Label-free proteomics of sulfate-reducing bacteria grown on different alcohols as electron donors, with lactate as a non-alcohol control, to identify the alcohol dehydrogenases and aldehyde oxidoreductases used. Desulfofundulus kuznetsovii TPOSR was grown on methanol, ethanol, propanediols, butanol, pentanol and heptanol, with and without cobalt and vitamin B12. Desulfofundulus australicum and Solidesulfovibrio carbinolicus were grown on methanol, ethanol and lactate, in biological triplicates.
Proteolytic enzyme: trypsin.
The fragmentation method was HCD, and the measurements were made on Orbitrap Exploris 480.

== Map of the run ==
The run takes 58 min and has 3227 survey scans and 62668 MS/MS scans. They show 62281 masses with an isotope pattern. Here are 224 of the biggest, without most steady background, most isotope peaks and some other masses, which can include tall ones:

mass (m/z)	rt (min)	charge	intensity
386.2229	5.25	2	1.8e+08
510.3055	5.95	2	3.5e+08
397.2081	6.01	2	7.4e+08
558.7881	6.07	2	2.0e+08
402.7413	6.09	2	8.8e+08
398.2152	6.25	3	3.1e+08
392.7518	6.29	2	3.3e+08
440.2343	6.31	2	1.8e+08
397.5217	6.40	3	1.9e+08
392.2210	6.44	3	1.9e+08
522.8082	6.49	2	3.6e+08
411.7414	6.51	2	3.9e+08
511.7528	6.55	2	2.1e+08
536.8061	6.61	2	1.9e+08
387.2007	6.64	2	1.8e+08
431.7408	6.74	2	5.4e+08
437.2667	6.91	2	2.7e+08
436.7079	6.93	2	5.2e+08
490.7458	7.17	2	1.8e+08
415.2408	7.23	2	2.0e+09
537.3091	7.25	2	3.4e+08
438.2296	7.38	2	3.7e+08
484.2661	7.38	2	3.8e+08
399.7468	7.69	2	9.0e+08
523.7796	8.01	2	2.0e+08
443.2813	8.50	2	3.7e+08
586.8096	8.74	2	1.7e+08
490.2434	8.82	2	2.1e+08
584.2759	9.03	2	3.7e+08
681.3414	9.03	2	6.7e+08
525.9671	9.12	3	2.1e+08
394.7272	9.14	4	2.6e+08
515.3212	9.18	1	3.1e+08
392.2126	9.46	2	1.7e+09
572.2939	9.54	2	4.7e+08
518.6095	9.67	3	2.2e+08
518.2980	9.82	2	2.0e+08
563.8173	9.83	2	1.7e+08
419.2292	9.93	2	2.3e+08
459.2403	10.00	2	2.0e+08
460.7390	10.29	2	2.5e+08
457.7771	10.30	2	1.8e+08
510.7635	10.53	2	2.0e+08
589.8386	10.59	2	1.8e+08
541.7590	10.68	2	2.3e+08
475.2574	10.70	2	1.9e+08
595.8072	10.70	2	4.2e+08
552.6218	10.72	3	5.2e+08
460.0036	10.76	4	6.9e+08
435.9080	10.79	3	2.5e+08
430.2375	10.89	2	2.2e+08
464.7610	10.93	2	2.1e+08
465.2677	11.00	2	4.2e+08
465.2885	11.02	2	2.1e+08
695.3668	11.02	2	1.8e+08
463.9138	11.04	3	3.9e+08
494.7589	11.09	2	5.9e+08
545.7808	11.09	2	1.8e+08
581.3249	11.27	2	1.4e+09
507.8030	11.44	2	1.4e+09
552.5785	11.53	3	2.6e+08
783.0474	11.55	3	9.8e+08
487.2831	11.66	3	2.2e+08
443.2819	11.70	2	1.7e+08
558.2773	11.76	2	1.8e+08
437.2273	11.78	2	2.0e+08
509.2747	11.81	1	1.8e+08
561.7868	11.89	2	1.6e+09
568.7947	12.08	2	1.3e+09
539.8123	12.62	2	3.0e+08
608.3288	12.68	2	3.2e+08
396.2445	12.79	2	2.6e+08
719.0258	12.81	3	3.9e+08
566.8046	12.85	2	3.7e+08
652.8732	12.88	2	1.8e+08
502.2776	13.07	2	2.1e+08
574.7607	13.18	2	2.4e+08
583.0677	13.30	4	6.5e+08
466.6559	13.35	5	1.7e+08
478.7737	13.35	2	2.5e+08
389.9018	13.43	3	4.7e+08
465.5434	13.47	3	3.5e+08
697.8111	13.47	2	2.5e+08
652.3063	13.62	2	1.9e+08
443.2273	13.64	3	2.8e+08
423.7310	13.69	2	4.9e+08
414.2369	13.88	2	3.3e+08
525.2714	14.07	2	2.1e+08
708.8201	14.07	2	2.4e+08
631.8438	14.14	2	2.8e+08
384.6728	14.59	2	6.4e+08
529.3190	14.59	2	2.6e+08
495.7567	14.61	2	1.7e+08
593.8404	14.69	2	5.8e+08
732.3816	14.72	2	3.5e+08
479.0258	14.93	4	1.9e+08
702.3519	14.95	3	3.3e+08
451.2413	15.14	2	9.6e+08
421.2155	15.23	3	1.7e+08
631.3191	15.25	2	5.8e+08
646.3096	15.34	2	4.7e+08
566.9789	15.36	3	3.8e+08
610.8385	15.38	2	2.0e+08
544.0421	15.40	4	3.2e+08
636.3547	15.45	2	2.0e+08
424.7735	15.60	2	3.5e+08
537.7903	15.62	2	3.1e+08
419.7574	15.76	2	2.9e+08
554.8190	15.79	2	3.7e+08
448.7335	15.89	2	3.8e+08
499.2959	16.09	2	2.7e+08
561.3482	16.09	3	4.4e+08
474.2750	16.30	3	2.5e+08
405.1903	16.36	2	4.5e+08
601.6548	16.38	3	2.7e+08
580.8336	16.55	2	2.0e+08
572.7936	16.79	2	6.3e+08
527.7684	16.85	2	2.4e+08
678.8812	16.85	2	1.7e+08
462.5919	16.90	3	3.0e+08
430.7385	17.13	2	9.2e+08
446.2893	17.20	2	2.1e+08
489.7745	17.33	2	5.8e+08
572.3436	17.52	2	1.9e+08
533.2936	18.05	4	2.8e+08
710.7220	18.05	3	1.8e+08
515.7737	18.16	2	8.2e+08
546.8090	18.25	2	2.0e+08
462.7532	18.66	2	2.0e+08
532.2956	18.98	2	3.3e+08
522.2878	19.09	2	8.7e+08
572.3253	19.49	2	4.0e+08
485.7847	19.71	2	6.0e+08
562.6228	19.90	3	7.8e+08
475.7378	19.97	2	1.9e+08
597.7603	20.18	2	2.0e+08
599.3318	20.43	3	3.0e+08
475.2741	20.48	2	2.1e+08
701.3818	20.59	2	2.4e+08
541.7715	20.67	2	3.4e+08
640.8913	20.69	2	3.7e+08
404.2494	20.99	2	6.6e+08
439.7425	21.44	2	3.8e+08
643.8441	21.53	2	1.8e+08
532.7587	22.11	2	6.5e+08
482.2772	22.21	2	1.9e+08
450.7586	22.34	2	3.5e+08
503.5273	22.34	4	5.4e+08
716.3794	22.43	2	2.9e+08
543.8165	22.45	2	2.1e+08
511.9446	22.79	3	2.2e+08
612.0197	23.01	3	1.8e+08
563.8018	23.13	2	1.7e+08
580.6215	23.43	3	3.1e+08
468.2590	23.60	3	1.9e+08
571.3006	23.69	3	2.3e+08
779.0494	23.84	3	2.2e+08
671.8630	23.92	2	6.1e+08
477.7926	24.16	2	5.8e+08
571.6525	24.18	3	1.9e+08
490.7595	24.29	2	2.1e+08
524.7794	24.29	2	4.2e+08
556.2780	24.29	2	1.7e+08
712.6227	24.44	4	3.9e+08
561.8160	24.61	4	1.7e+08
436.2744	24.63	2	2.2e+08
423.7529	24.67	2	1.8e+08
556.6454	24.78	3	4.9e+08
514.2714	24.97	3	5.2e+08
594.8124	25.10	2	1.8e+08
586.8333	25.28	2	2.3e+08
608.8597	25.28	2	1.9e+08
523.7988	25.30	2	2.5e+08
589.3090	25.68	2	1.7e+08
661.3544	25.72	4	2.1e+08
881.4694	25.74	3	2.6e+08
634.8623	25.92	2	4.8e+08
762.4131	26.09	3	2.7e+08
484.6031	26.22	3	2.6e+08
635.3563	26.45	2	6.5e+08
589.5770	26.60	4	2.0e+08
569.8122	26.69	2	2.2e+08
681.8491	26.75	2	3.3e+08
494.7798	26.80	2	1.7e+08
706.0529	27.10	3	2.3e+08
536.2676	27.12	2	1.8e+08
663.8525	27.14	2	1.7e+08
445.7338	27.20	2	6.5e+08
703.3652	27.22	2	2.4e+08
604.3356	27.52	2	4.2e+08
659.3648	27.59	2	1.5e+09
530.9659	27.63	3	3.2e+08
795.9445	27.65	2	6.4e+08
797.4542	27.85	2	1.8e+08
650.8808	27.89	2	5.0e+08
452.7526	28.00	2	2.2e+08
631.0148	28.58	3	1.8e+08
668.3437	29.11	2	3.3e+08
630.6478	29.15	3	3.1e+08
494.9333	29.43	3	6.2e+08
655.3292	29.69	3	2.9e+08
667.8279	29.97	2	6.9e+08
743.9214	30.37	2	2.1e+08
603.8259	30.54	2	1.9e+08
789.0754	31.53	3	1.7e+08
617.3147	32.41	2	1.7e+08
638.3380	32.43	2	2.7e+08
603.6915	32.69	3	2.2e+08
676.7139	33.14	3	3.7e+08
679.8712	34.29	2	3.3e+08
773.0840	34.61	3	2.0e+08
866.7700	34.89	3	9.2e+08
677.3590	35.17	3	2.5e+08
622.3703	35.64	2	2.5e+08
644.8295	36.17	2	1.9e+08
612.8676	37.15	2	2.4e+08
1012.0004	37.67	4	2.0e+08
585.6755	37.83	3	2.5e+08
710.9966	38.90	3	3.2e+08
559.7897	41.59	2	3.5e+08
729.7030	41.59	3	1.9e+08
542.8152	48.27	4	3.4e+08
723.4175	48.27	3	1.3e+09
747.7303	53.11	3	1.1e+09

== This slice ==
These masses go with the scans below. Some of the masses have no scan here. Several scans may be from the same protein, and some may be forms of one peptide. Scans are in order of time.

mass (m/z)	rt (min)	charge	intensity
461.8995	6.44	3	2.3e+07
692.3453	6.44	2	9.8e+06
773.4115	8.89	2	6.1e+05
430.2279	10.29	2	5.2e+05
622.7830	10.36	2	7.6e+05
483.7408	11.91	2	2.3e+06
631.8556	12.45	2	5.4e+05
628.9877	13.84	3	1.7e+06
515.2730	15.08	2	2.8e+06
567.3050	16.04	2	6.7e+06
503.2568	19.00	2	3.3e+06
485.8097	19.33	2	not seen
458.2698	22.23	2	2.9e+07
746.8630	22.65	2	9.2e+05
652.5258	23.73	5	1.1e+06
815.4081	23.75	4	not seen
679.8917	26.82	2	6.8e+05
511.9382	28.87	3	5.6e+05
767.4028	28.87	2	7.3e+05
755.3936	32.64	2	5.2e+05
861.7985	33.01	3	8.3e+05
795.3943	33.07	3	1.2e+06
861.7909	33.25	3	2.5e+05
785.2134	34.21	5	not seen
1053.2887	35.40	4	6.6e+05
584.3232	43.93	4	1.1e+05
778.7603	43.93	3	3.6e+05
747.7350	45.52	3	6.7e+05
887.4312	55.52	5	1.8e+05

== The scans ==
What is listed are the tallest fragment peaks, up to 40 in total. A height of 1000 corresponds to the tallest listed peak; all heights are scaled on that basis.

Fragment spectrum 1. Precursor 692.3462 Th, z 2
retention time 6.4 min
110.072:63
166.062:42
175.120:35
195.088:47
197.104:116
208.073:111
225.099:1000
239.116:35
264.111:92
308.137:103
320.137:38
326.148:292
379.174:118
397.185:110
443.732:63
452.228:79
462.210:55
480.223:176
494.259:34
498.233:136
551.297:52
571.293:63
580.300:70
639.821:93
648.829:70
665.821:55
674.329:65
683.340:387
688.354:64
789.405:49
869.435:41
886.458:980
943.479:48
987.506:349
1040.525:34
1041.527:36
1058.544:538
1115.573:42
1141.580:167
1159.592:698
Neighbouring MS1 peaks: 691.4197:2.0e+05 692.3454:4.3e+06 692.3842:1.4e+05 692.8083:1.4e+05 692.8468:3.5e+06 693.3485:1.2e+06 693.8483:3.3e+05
Peak identities: 175.12 -> y1; 452.23 -> y3; 551.30 -> y4; 688.35 -> y5; 789.41 -> y6; 886.46 -> y7; 443.73 -> y7++; 987.51 -> y8; 494.26 -> y8++; 1058.54 -> y9; 1159.59 -> y10; 580.30 -> y10++; 648.83 -> y11++; 225.10 -> b2; 326.15 -> b3; 397.19 -> b4; 498.23 -> b5; 869.44 -> y7-NH3; 1040.53 -> y9-H2O; 1041.53 -> y9-NH3; 1141.58 -> y10-H2O; 571.29 -> y10-H2O++; 639.82 -> y11-H2O++; 308.14 -> b3-H2O; 379.17 -> b4-H2O; 480.22 -> b5-H2O; 197.10 -> a2; 683.34 -> parent-H2O++; 239.12 -> int. HT; 110.07 -> imm H
Shortlist:
  SHTATPTHVNYR (0.99)

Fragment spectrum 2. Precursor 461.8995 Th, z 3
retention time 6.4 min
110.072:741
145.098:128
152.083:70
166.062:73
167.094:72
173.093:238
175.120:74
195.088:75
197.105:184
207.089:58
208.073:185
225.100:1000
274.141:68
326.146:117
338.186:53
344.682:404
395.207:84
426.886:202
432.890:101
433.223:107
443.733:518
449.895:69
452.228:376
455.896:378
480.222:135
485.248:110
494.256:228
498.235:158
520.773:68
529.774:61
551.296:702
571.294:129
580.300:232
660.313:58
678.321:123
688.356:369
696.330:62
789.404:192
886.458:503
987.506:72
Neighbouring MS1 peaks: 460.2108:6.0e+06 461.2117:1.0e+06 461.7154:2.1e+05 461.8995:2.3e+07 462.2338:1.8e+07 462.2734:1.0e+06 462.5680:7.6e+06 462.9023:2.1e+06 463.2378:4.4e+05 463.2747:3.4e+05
Same neutral mass as scan 1, in a different charge state and at about the same time. Recurring here: that scan's y4, y5, y6, y7, y7++, y8, y8++ and y10++.
Peak identities: 175.12 -> y1; 338.19 -> y2; 452.23 -> y3; 551.30 -> y4; 688.36 -> y5; 344.68 -> y5++; 789.40 -> y6; 395.21 -> y6++; 886.46 -> y7; 443.73 -> y7++; 987.51 -> y8; 494.26 -> y8++; 529.77 -> y9++; 580.30 -> y10++; 432.89 -> y11+++; 225.10 -> b2; 326.15 -> b3; 498.24 -> b5; 696.33 -> b7; 485.25 -> y8-H2O++; 520.77 -> y9-H2O++; 571.29 -> y10-H2O++; 207.09 -> b2-H2O; 480.22 -> b5-H2O; 678.32 -> b7-H2O; 197.11 -> a2; 455.90 -> parent-H2O+++; 145.10 -> int. TA-CO; 173.09 -> int. TA; 274.14 -> int. TAT; 110.07 -> imm H; 433.22 -> y11+++ isotope
Shortlist:
  SHTATPTHVNYR (0.99)

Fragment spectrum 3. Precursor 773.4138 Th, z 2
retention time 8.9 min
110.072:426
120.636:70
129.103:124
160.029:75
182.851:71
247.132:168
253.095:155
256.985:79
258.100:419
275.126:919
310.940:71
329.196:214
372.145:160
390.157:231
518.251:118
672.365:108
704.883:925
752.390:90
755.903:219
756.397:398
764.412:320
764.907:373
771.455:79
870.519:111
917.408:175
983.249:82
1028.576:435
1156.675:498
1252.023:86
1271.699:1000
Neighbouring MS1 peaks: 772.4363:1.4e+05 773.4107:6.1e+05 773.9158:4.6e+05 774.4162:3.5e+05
Peak identities: 329.20 -> y3; 672.37 -> y6; 870.52 -> y8; 1028.58 -> y10; 1156.68 -> y11; 1271.70 -> y12; 704.88 -> y13++; 275.13 -> b2; 390.16 -> b3; 518.25 -> b4; 372.15 -> b3-H2O; 247.13 -> a2; 764.41 -> parent-H2O++; 764.91 -> parent-NH3++; 253.10 -> int. HD; 110.07 -> imm H
Shortlist:
  HHDKGTVVTIEGPR (0.99)

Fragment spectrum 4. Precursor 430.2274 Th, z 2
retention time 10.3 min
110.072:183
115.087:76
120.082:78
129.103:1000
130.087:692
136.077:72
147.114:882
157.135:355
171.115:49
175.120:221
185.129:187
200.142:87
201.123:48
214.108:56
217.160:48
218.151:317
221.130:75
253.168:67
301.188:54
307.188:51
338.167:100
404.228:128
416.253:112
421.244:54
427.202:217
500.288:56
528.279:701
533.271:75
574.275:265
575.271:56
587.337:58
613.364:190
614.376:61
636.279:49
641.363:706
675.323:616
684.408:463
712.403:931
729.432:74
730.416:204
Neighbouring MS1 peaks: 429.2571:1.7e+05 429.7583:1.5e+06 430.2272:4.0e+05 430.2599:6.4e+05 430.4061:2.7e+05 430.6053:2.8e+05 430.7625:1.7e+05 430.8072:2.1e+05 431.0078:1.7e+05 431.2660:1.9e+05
Peak identities: 175.12 -> y1; 427.20 -> y3; 574.28 -> y4; 675.32 -> y5; 338.17 -> y5++; 185.13 -> b2; 157.14 -> a2; 110.07 -> imm H; 120.08 -> imm F
Shortlist:
  ALTFHDR (0.60)
  other (0.40)

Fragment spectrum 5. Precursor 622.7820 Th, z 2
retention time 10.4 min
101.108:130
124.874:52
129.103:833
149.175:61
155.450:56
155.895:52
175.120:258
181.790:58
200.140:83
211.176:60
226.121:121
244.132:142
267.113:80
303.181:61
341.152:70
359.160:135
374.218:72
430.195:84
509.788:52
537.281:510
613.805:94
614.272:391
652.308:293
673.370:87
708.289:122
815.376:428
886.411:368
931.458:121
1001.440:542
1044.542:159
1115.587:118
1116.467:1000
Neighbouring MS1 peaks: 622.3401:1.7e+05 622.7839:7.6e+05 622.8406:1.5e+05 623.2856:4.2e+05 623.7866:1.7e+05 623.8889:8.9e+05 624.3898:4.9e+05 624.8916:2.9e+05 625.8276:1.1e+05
Peak identities: 175.12 -> y1; 303.18 -> y2; 374.22 -> y3; 537.28 -> y4; 652.31 -> y5; 815.38 -> y6; 886.41 -> y7; 1001.44 -> y8; 1116.47 -> y9; 244.13 -> b2; 359.16 -> b3; 430.20 -> b4; 708.29 -> b6; 226.12 -> b2-H2O; 341.15 -> b3-H2O; 101.11 -> a1; 614.27 -> parent-NH3++
Shortlist:
  KDDAYDYAQR (0.99)

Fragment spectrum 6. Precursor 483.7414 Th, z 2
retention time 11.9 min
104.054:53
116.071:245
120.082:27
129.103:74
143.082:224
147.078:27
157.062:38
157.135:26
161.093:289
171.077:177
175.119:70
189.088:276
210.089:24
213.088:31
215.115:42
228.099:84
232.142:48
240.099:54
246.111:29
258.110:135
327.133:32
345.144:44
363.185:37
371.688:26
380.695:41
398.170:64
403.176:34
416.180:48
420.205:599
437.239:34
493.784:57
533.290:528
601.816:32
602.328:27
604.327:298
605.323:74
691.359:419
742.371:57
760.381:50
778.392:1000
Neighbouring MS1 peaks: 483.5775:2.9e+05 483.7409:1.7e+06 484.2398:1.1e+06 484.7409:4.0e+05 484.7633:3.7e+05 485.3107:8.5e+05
Peak identities: 175.12 -> y1; 232.14 -> y2; 363.19 -> y3; 420.21 -> y4; 533.29 -> y5; 604.33 -> y6; 691.36 -> y7; 778.39 -> y8; 189.09 -> b2; 215.12 -> y2-NH3; 403.18 -> y4-NH3; 760.38 -> y8-H2O; 380.70 -> y8-H2O++; 171.08 -> b2-H2O; 258.11 -> b3-H2O; 345.14 -> b4-H2O; 416.18 -> b5-H2O; 161.09 -> a2; 228.10 -> int. SSA-H2O; 246.11 -> int. SSA; 104.05 -> imm M
Shortlist:
  STSSALGMGR (0.99)

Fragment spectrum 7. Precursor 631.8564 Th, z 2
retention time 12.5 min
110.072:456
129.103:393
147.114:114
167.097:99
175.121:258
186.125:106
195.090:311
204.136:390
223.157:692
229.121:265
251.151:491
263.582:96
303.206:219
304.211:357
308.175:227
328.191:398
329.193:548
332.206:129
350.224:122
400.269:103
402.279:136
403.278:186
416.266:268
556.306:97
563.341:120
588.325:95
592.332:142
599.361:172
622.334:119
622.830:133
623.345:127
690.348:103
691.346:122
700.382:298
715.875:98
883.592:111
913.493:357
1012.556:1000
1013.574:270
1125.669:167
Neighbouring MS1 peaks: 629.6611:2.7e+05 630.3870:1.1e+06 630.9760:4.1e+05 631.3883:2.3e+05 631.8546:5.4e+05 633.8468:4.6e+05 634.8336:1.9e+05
Peak identities: 175.12 -> y1; 700.38 -> y7; 913.49 -> y9; 1012.56 -> y10; 1125.67 -> y11; 251.15 -> b2; 350.22 -> b3; 563.34 -> b5; 332.21 -> b3-H2O; 223.16 -> a2; 623.35 -> parent-NH3++; 110.07 -> imm H
Shortlist:
  HIVNVGSVGQPR (0.90)

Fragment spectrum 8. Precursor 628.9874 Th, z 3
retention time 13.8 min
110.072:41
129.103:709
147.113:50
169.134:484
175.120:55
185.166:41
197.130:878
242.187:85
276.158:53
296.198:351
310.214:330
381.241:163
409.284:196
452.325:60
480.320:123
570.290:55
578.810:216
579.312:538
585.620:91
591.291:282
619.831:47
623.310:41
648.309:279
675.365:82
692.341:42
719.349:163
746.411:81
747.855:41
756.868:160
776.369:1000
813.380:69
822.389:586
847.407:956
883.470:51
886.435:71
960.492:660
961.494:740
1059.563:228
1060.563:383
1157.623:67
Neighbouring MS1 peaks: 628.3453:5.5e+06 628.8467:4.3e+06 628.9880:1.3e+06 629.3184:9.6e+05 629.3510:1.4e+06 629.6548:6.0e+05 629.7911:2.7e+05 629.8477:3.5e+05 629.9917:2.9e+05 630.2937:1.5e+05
Peak identities: 147.11 -> y1; 276.16 -> y2; 675.37 -> y6; 746.41 -> y7; 883.47 -> y8; 692.34 -> y12++; 756.87 -> y13++; 822.39 -> y14++; 886.44 -> y15++; 591.29 -> y15+++; 242.19 -> b2; 129.10 -> y1-H2O; 747.86 -> y13-H2O++; 813.38 -> y14-H2O++; 623.31 -> parent-NH3+++; 110.07 -> imm H
Shortlist:
  IKMEELEEHAAAKEEK (0.90)

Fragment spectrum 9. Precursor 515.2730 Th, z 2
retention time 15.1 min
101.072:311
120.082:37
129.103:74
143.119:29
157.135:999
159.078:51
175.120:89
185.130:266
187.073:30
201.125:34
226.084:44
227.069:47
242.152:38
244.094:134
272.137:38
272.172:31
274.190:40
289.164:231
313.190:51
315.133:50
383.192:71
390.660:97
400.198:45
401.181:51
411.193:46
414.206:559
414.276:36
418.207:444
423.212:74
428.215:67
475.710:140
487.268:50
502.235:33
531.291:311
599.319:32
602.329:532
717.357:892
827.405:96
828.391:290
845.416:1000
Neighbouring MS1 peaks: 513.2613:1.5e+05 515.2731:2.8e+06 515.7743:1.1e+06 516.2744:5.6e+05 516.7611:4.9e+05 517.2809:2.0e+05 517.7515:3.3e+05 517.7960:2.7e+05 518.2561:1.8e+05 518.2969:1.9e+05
Peak identities: 175.12 -> y1; 289.16 -> y2; 418.21 -> y3; 531.29 -> y4; 602.33 -> y5; 717.36 -> y6; 845.42 -> y7; 423.21 -> y7++; 185.13 -> b2; 313.19 -> b3; 428.22 -> b4; 272.14 -> y2-NH3; 400.20 -> y3-H2O; 401.18 -> y3-NH3; 827.41 -> y7-H2O; 828.39 -> y7-NH3; 414.21 -> y7-H2O++; 411.19 -> b4-NH3; 157.14 -> a2; 159.08 -> int. DA-CO; 187.07 -> int. DA; 242.15 -> int. IQ; 244.09 -> int. QD; 315.13 -> int. QDA; 101.07 -> imm Q
Shortlist:
  AIQDAIENR (0.99)

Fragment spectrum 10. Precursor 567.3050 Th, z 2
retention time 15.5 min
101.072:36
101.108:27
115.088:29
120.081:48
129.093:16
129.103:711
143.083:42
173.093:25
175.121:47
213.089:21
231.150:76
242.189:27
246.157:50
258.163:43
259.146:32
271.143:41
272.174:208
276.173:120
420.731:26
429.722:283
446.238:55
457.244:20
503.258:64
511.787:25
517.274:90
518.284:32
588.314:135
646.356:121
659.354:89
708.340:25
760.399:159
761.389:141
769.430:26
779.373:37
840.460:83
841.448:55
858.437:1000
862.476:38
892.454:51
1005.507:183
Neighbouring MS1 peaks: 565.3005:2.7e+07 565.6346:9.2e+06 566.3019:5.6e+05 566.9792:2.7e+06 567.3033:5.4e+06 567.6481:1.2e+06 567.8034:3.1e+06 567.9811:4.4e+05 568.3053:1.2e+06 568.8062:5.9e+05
Peak identities: 175.12 -> y1; 646.36 -> y5; 761.39 -> y6; 1005.51 -> y8; 503.26 -> y8++; 276.17 -> b2; 858.44 -> b7; 429.72 -> b7++; 258.16 -> b2-H2O; 259.15 -> b2-NH3; 101.11 -> a1; 213.09 -> int. PD; 101.07 -> imm Q; 120.08 -> imm F
Shortlist:
  KFPDELQTR (0.99)
Probable second peptide in the scan: AAQIKEQAVTAAAAEAR, charge 3, m/z 566.98; its peaks: 143.08 -> b2; 246.16 -> y2; 271.14 -> b3; 446.24 -> y4; 517.27 -> y5; 588.31 -> y6; 659.35 -> y7; 760.40 -> y8; 769.43 -> b7; 840.46 -> b8

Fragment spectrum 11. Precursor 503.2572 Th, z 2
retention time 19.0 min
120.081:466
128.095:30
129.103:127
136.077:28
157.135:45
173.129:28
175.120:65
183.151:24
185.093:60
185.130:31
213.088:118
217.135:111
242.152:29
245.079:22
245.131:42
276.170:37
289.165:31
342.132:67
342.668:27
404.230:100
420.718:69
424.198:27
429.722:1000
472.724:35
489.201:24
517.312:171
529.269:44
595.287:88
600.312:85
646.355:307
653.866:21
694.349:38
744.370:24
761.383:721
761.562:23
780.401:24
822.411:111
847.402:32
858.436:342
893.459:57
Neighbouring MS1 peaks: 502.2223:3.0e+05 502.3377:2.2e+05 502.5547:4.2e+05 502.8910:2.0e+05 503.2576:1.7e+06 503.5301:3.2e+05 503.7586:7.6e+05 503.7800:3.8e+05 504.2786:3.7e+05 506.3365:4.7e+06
Against scan 10, the neutral mass is about 128.10 Da lighter. Recurring here: scan 10's y1, y5 and y6.
Peak identities: 175.12 -> y1; 276.17 -> y2; 404.23 -> y3; 517.31 -> y4; 646.36 -> y5; 761.38 -> y6; 858.44 -> y7; 429.72 -> y7++; 245.13 -> b2; 489.20 -> b4; 420.72 -> y7-H2O++; 217.14 -> a2; 185.09 -> int. PD-CO; 213.09 -> int. PD; 242.15 -> int. LQ; 245.08 -> int. DE; 342.13 -> int. PDE; 120.08 -> imm F
Shortlist:
  FPDELQTR (0.99)

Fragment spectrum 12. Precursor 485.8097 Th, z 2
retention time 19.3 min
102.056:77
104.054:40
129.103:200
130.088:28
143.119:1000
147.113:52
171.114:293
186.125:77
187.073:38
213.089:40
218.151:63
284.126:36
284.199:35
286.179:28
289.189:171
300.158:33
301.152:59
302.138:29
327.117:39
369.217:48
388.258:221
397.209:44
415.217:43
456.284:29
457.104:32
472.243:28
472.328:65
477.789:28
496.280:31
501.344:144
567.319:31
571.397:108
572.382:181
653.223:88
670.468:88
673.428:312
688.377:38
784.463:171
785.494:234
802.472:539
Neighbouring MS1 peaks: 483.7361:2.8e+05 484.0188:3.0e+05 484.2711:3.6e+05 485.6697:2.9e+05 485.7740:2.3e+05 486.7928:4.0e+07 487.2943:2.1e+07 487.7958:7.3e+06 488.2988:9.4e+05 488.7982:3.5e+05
Peak identities: 472.33 -> y4; 571.40 -> y5; 670.47 -> y6; 785.49 -> y7; 186.13 -> b2; 301.15 -> b3; 284.13 -> b3-NH3
Shortlist:
  GKDVVLLAR (0.80)
  other (0.20)

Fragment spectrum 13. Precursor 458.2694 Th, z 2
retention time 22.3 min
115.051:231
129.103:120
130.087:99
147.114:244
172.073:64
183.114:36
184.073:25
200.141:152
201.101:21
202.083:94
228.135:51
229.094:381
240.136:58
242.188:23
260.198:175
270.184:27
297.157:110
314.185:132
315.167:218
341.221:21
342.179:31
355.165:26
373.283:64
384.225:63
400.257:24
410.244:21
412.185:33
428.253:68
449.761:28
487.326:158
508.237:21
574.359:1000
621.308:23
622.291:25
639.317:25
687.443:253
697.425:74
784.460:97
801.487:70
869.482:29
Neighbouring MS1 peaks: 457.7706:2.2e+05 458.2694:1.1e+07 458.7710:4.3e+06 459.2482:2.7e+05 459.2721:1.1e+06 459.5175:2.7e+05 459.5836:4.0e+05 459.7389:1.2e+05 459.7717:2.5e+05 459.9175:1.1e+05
Peak identities: 147.11 -> y1; 260.20 -> y2; 373.28 -> y3; 487.33 -> y4; 574.36 -> y5; 687.44 -> y6; 801.49 -> y7; 115.05 -> b2; 229.09 -> b3; 342.18 -> b4; 129.10 -> y1-H2O; 130.09 -> y1-NH3; 242.19 -> y2-H2O; 784.46 -> y7-NH3; 412.19 -> b5-NH3; 639.32 -> b7-NH3; 201.10 -> a3; 314.19 -> a4; 172.07 -> int. GN; 184.07 -> int. SN-H2O; 200.14 -> int. NI-CO; 202.08 -> int. SN; 228.14 -> int. NI; 297.16 -> int. NIS-H2O; 315.17 -> int. NIS; 341.22 -> int. NLL; 428.25 -> int. ISNL
Shortlist:
  GGNISNLLK (0.99)

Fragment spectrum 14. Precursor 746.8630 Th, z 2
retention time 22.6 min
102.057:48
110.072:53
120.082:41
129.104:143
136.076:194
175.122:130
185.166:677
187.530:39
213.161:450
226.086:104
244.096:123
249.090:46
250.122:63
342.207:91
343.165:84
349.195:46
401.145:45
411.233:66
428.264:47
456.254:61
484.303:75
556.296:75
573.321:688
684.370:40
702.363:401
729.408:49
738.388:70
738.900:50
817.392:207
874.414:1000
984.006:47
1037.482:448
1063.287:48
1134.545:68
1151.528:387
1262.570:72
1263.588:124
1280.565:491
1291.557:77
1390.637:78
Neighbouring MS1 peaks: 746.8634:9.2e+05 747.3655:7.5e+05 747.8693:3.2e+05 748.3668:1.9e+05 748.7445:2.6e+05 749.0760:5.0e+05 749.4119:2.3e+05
Peak identities: 175.12 -> y1; 573.32 -> y5; 702.36 -> y6; 817.39 -> y7; 874.41 -> y8; 1037.48 -> y9; 1151.53 -> y10; 1280.57 -> y11; 213.16 -> b2; 342.21 -> b3; 456.25 -> b4; 556.30 -> y5-NH3; 1262.57 -> y11-H2O; 185.17 -> a2; 226.09 -> int. EN-H2O; 244.10 -> int. EN; 343.17 -> int. VEN; 102.06 -> imm E; 136.08 -> imm Y
Shortlist:
  LVENYGDEPGMIR (0.99)

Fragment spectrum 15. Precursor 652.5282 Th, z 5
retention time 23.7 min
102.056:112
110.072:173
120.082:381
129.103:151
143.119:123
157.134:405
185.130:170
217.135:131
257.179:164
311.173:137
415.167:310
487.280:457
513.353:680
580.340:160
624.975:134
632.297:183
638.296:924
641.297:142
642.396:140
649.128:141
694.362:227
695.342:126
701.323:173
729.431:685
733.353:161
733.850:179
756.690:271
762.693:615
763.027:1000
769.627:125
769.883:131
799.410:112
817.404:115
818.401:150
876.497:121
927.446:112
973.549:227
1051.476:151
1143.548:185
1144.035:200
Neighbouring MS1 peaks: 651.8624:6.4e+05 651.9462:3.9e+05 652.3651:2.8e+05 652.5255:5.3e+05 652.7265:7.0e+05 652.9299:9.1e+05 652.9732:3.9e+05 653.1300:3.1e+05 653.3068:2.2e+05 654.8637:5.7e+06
Peak identities: 513.35 -> y4; 257.18 -> y4++; 642.40 -> y5; 729.43 -> y6; 876.50 -> y7; 973.55 -> y8; 487.28 -> y8++; 694.36 -> y12++; 185.13 -> b2; 733.35 -> b12++; 817.40 -> b14++; 1143.55 -> b20++; 762.69 -> b20+++; 129.10 -> y1-H2O; 927.45 -> b16-H2O++; 157.13 -> a2; 649.13 -> parent-NH3^5; 415.17 -> int. PMAD; 102.06 -> imm E; 110.07 -> imm H; 120.08 -> imm F; 733.85 -> b12++ isotope; 763.03 -> b20+++ isotope
Shortlist:
  ALTFHDRFEPHNPAHTPMADPFSEPLRK (0.90)

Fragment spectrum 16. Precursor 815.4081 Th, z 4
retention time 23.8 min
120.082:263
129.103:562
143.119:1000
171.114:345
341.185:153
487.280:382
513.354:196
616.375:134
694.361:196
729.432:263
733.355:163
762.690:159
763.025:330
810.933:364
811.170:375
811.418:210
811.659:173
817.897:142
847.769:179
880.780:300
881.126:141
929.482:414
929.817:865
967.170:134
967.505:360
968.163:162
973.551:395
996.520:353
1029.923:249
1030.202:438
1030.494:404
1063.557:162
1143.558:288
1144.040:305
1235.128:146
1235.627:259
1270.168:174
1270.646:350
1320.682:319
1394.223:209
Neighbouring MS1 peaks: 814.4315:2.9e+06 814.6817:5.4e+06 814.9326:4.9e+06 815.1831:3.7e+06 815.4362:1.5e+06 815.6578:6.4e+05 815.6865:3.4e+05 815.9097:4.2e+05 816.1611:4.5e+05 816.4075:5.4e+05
Same neutral mass as scan 15, in a different charge state and at about the same time. Recurring here: that scan's b12++, b20+++, y4, y6, y8, y8++ and y12++.
Peak identities: 513.35 -> y4; 729.43 -> y6; 973.55 -> y8; 487.28 -> y8++; 694.36 -> y12++; 733.36 -> b12++; 762.69 -> b20+++; 129.10 -> y1-H2O; 120.08 -> imm F; 763.03 -> b20+++ isotope
Shortlist:
  ALTFHDRFEPHNPAHTPMADPFSEPLRK (0.60)
  other (0.40)

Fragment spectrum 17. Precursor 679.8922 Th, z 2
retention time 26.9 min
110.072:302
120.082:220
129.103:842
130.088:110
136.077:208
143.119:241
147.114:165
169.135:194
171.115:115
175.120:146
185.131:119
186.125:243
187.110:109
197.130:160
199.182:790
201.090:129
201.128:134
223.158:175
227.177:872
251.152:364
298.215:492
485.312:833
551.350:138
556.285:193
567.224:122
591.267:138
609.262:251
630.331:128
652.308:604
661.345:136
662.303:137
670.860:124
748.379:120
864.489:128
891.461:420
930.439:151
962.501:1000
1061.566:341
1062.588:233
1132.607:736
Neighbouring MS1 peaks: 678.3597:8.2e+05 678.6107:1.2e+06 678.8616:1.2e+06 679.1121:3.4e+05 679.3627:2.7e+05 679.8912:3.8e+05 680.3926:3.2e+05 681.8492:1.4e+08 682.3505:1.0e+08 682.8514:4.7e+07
Peak identities: 147.11 -> y1; 485.31 -> y4; 891.46 -> y7; 962.50 -> y8; 1061.57 -> y9; 1132.61 -> y10; 227.18 -> b2; 298.22 -> b3; 129.10 -> y1-H2O; 130.09 -> y1-NH3; 199.18 -> a2; 143.12 -> int. AV-CO; 171.12 -> int. AV; 185.13 -> int. LA; 201.09 -> int. AE; 136.08 -> imm Y
Shortlist:
  LLAVAENYPQLK (0.99)

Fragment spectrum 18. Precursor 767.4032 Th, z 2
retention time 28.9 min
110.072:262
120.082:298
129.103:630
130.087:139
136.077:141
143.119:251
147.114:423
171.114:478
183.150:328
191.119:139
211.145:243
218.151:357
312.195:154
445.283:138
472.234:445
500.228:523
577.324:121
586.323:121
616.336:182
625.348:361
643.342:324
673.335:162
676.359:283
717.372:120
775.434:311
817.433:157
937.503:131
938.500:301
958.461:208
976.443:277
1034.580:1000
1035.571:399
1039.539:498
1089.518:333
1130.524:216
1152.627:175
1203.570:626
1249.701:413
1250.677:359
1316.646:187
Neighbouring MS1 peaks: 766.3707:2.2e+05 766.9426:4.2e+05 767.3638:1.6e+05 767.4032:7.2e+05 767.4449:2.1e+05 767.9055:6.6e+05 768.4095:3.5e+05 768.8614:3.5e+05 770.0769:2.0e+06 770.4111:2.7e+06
Peak identities: 147.11 -> y1; 218.15 -> y2; 445.28 -> y4; 1034.58 -> y9; 586.32 -> y10++; 643.34 -> y12++; 500.23 -> b5; 976.44 -> b9; 1089.52 -> b10; 1203.57 -> b11; 1316.65 -> b12; 129.10 -> y1-H2O; 130.09 -> y1-NH3; 577.32 -> y10-H2O++; 472.23 -> a5; 110.07 -> imm H; 120.08 -> imm F
Shortlist:
  TFGGHPMTFLNIAK (0.99)

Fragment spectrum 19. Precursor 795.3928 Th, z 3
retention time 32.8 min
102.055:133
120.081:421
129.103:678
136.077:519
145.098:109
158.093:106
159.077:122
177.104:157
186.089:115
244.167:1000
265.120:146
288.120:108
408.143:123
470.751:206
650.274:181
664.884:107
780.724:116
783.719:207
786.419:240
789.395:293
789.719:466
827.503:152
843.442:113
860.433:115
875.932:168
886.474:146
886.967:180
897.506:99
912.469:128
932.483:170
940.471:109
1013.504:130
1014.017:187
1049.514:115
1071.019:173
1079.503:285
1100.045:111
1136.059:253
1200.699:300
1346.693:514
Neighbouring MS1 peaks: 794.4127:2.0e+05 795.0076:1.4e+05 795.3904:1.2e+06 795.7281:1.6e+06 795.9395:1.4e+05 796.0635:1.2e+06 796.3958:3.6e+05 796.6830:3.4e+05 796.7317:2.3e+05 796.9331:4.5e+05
Peak identities: none
Shortlist: unassigned

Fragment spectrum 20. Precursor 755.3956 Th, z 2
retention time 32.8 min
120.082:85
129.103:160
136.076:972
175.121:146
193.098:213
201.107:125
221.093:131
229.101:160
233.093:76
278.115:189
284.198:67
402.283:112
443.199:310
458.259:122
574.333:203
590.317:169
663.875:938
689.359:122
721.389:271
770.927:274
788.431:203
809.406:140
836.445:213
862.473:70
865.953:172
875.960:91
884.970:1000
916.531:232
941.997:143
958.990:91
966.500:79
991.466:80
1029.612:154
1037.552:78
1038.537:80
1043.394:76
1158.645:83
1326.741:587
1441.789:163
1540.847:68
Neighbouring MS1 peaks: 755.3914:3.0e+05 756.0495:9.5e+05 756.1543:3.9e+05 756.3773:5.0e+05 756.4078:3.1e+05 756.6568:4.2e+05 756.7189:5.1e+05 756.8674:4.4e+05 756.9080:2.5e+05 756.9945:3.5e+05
Peak identities: none
Shortlist: unknown

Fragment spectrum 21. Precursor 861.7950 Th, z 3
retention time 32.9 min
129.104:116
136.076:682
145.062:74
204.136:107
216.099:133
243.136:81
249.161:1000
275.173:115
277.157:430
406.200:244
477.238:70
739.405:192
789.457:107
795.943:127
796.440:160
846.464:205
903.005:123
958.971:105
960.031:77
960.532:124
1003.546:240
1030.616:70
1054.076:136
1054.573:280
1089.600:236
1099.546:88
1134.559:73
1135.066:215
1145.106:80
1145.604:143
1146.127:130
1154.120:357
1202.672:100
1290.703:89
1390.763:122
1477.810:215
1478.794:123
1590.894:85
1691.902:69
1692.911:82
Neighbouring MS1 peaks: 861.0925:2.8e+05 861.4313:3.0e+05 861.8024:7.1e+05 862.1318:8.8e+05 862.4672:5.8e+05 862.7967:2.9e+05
Peak identities: 204.14 -> y2; 275.17 -> y3; 789.46 -> y8; 1030.62 -> y10; 1202.67 -> y12; 1390.76 -> y14; 1477.81 -> y15; 739.41 -> y15++; 1590.89 -> y16; 795.94 -> y16++; 1691.90 -> y17; 846.46 -> y17++; 903.01 -> y18++; 960.03 -> y19++; 1003.55 -> y20++; 1054.08 -> y21++; 1089.60 -> y22++; 1154.12 -> y23++; 277.16 -> b2; 406.20 -> b3; 477.24 -> b4; 129.10 -> y1-H2O; 1145.11 -> y23-H2O++; 1145.60 -> y23-NH3++; 249.16 -> a2; 145.06 -> int. SG; 243.14 -> int. LE; 136.08 -> imm Y; 796.44 -> y16++ isotope; 960.53 -> y19++ isotope; 1054.57 -> y21++ isotope; 1692.91 -> y17 isotope
Shortlist:
  YLEATSNLTLSTSGDLKNLSSLAGK (0.99)

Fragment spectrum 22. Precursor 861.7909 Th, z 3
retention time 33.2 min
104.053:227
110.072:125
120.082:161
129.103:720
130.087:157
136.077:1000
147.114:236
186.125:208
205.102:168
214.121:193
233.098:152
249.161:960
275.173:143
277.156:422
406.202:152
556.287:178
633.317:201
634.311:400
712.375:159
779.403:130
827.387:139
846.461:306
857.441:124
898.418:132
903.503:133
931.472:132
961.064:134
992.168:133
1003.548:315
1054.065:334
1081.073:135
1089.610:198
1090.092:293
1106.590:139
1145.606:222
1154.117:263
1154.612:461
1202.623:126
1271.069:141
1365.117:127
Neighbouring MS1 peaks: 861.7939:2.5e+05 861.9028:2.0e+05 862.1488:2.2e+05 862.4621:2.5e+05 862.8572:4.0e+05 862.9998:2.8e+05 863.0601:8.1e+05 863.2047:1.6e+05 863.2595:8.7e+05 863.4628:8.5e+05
Same precursor as scan 21 and at about the same time. Recurring here: that scan's b2, b3, y3, y17++, y20++, y21++, y22++ and y23++.
Peak identities: 147.11 -> y1; 275.17 -> y3; 846.46 -> y17++; 1003.55 -> y20++; 1054.07 -> y21++; 1089.61 -> y22++; 1154.12 -> y23++; 277.16 -> b2; 406.20 -> b3; 1106.59 -> b10; 129.10 -> y1-H2O; 130.09 -> y1-NH3; 186.13 -> y2-H2O; 1081.07 -> y22-NH3++; 1145.61 -> y23-NH3++; 249.16 -> a2; 136.08 -> imm Y; 1154.61 -> y23++ isotope
Shortlist:
  YLEATSNLTLSTSGDLKNLSSLAGK (0.90)

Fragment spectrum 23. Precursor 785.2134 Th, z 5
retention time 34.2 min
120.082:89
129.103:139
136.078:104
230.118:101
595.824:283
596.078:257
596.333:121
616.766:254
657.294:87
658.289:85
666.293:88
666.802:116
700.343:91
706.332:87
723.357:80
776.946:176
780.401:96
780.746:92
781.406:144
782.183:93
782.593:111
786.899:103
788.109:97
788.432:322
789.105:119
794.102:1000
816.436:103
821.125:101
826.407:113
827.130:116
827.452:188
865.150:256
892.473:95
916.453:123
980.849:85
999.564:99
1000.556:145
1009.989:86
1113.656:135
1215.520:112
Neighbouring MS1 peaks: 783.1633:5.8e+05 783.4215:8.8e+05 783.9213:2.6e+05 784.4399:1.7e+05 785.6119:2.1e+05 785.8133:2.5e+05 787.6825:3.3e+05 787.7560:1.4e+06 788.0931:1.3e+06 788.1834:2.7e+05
Peak identities: none
Shortlist: unknown

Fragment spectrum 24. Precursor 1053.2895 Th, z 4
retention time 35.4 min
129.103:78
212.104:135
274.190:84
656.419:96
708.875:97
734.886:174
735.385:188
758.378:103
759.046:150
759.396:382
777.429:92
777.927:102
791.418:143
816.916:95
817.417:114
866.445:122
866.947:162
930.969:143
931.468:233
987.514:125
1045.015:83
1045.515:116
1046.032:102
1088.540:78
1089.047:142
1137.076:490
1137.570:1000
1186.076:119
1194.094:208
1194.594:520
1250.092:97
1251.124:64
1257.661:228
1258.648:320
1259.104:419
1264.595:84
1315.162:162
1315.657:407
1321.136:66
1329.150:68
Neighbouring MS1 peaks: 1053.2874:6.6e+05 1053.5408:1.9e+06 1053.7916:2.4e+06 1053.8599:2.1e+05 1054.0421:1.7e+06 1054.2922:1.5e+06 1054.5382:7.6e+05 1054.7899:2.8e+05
Peak identities: 708.88 -> y13++; 759.40 -> y14++; 816.92 -> y15++; 866.45 -> y16++; 930.97 -> y17++; 987.51 -> y18++; 1045.02 -> y19++; 1088.54 -> y20++; 1137.08 -> y21++; 758.38 -> y21+++; 1194.09 -> y22++; 1315.16 -> y24++; 656.42 -> b6; 1257.66 -> b13; 734.89 -> b15++; 791.42 -> b16++; 1250.09 -> y23-NH3++; 735.39 -> b15++ isotope; 817.42 -> y15++ isotope; 866.95 -> y16++ isotope; 931.47 -> y17++ isotope; 1045.52 -> y19++ isotope; 1089.05 -> y20++ isotope; 1137.57 -> y21++ isotope; 1194.59 -> y22++ isotope; 1315.66 -> y24++ isotope
Shortlist:
  MKIGIIGGSGLDDPNILENPSDIEVDTPYGAPNSTLRQGR (0.90)

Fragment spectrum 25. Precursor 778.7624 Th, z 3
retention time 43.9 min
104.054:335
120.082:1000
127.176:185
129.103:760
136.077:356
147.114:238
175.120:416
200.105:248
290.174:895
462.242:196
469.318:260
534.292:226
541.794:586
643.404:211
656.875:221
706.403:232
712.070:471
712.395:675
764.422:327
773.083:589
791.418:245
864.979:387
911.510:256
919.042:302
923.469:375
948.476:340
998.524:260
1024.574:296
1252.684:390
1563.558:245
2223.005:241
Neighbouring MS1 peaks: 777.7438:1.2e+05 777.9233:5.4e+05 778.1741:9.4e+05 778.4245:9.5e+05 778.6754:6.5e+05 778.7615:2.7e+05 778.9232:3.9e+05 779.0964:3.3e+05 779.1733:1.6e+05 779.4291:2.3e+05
Peak identities: 175.12 -> y1; 290.17 -> y4++; 541.79 -> y8++; 712.40 -> y11++; 712.07 -> y18+++; 911.51 -> b9; 1024.57 -> b10; 1252.68 -> b12; 764.42 -> b14++; 773.08 -> parent-NH3+++; 120.08 -> imm F
Shortlist:
  AEIGRGDLVILDQFIDFTRR (0.90)

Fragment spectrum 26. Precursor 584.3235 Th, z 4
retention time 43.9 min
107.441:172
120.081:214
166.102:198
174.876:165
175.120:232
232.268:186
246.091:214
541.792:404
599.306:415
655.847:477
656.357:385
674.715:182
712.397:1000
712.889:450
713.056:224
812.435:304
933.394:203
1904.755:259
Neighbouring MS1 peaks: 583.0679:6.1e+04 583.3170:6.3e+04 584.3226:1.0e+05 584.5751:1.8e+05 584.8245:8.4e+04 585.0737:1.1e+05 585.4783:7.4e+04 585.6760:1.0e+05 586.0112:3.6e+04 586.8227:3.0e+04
Same neutral mass as scan 25, in a different charge state and at about the same time. Shared peaks include scan 25's y1, y8++ and y11++.
Peak identities: 175.12 -> y1; 541.79 -> y8++; 599.31 -> y9++; 655.85 -> y10++; 712.40 -> y11++; 812.44 -> b8; 120.08 -> imm F
Shortlist:
  AEIGRGDLVILDQFIDFTRR (0.90)

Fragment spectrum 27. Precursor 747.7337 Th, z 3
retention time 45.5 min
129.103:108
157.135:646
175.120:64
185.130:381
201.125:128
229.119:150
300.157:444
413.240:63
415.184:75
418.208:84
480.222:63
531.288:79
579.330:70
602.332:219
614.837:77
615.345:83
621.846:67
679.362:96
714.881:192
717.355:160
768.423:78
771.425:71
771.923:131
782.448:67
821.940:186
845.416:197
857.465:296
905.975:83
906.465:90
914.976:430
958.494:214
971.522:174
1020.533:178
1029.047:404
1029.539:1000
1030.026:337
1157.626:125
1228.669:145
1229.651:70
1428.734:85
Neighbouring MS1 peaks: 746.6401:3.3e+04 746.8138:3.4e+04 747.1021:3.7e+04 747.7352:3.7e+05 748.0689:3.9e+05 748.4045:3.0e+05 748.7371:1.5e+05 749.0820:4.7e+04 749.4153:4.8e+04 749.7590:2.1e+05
Compared with scan 9, this peptide measures about 1211.65 Da heavier. Recurring here: scan 9's b2, y1, y3, y4, y5, y6 and y7. Moved by the same mass, divided by the ion's charge: scan 9's y7++ to 1029.05 (y19++ here).
Peak identities: 175.12 -> y1; 418.21 -> y3; 531.29 -> y4; 602.33 -> y5; 717.36 -> y6; 845.42 -> y7; 958.49 -> y8; 1029.54 -> y9; 1157.63 -> y10; 1228.67 -> y11; 614.84 -> y11++; 679.36 -> y12++; 1428.73 -> y13; 714.88 -> y13++; 771.43 -> y14++; 821.94 -> y15++; 857.47 -> y16++; 914.98 -> y17++; 971.52 -> y18++; 1029.05 -> y19++; 185.13 -> b2; 300.16 -> b3; 413.24 -> b4; 905.98 -> y17-H2O++; 906.47 -> y17-NH3++; 1020.53 -> y19-NH3++; 157.14 -> a2; 201.13 -> int. LD-CO; 229.12 -> int. LD; 415.18 -> int. DLDA; 771.92 -> y14++ isotope
Shortlist:
  ALDLDATLAEAKAIQDAIENR (0.99)

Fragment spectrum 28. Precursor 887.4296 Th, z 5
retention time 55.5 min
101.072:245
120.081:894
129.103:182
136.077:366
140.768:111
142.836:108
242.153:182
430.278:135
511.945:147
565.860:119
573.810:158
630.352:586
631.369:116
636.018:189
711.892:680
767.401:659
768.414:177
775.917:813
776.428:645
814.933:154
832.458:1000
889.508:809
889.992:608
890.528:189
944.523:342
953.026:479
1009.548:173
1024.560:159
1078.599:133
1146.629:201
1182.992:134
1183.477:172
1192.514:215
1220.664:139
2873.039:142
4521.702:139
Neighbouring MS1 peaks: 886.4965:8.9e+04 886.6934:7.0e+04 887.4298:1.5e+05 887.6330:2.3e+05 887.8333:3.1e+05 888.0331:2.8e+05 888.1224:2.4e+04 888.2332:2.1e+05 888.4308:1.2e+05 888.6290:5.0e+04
Peak identities: none
Shortlist: no reliable match

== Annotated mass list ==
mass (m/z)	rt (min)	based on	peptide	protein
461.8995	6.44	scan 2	SHTATPTHVNYR	mtnP
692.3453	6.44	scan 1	SHTATPTHVNYR	mtnP
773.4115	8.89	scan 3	HHDKGTVVTIEGPR	mtnP
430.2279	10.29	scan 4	ALTFHDR (uncertain)	mtnP, if the peptide is right
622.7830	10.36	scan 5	KDDAYDYAQR	Uncharacterized protein (A0A4P6HHW1)
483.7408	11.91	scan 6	STSSALGMGR	Uncharacterized protein (A0A4P6HHW1)
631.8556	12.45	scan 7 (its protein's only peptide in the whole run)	HIVNVGSVGQPR	Metallophosphoesterase (A0A4P6HIL5) (rests on one peptide)
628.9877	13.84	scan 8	IKMEELEEHAAAKEEK	Uncharacterized protein (A0A4P6HHW1)
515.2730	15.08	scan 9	AIQDAIENR	Uncharacterized protein (A0A4P6HHW1)
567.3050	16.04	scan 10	KFPDELQTR	Uncharacterized protein (A0A4P6HPG7)
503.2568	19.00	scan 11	FPDELQTR	Uncharacterized protein (A0A4P6HPG7)
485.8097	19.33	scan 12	GKDVVLLAR (uncertain)	mtnP, if the peptide is right
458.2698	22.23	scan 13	GGNISNLLK	Uncharacterized protein (A0A4P6HPG7)
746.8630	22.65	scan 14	LVENYGDEPGMIR	Uncharacterized protein (A0A4P6HHW1)
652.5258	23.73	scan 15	ALTFHDRFEPHNPAHTPMADPFSEPLRK	mtnP
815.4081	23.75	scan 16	ALTFHDRFEPHNPAHTPMADPFSEPLRK (uncertain)	mtnP, if the peptide is right
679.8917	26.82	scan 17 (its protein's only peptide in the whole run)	LLAVAENYPQLK	LemA family protein (A0A4P6HJT9) (rests on one peptide)
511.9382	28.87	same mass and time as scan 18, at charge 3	TFGGHPMTFLNIAK	Uncharacterized protein (A0A4P6HHW1)
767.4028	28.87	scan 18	TFGGHPMTFLNIAK	Uncharacterized protein (A0A4P6HHW1)
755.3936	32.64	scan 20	no label	-
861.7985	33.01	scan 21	YLEATSNLTLSTSGDLKNLSSLAGK	Uncharacterized protein (A0A4P6HPG7)
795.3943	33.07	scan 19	no label	-
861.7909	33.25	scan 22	YLEATSNLTLSTSGDLKNLSSLAGK	Uncharacterized protein (A0A4P6HPG7)
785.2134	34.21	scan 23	no label	-
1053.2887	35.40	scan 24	MKIGIIGGSGLDDPNILENPSDIEVDTPYGAPNSTLRQGR	mtnP
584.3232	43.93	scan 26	AEIGRGDLVILDQFIDFTRR	mtnP
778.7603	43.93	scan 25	AEIGRGDLVILDQFIDFTRR	mtnP
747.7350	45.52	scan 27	ALDLDATLAEAKAIQDAIENR	Uncharacterized protein (A0A4P6HHW1)
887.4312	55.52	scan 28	no label	-

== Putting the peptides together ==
- Scans 1, 2, 3, 15, 24, 25 and 26: 5 peptides of Purine nucleoside phosphorylase (mtnP, A0A4P6HMP7, Solidesulfovibrio carbinolicus). These scans cover residues 1-40, 55-66, 91-110, 112-139 and 152-165 of its 247 residues. Scans 4, 12 and 16 may belong here too.
- Scans 5, 6, 8, 9, 14, 18 and 27: 7 peptides of Uncharacterized protein (C3Y92_03600, A0A4P6HHW1, Solidesulfovibrio carbinolicus). These scans cover residues 49-58, 112-127, 159-171, 230-243 and 251-281 of its 281 residues.
- Scans 10, 11, 13, 21 and 22: 4 peptides of Uncharacterized protein (C3Y92_12400, A0A4P6HPG7, Solidesulfovibrio carbinolicus). These scans cover residues 72-114 of its 115 residues.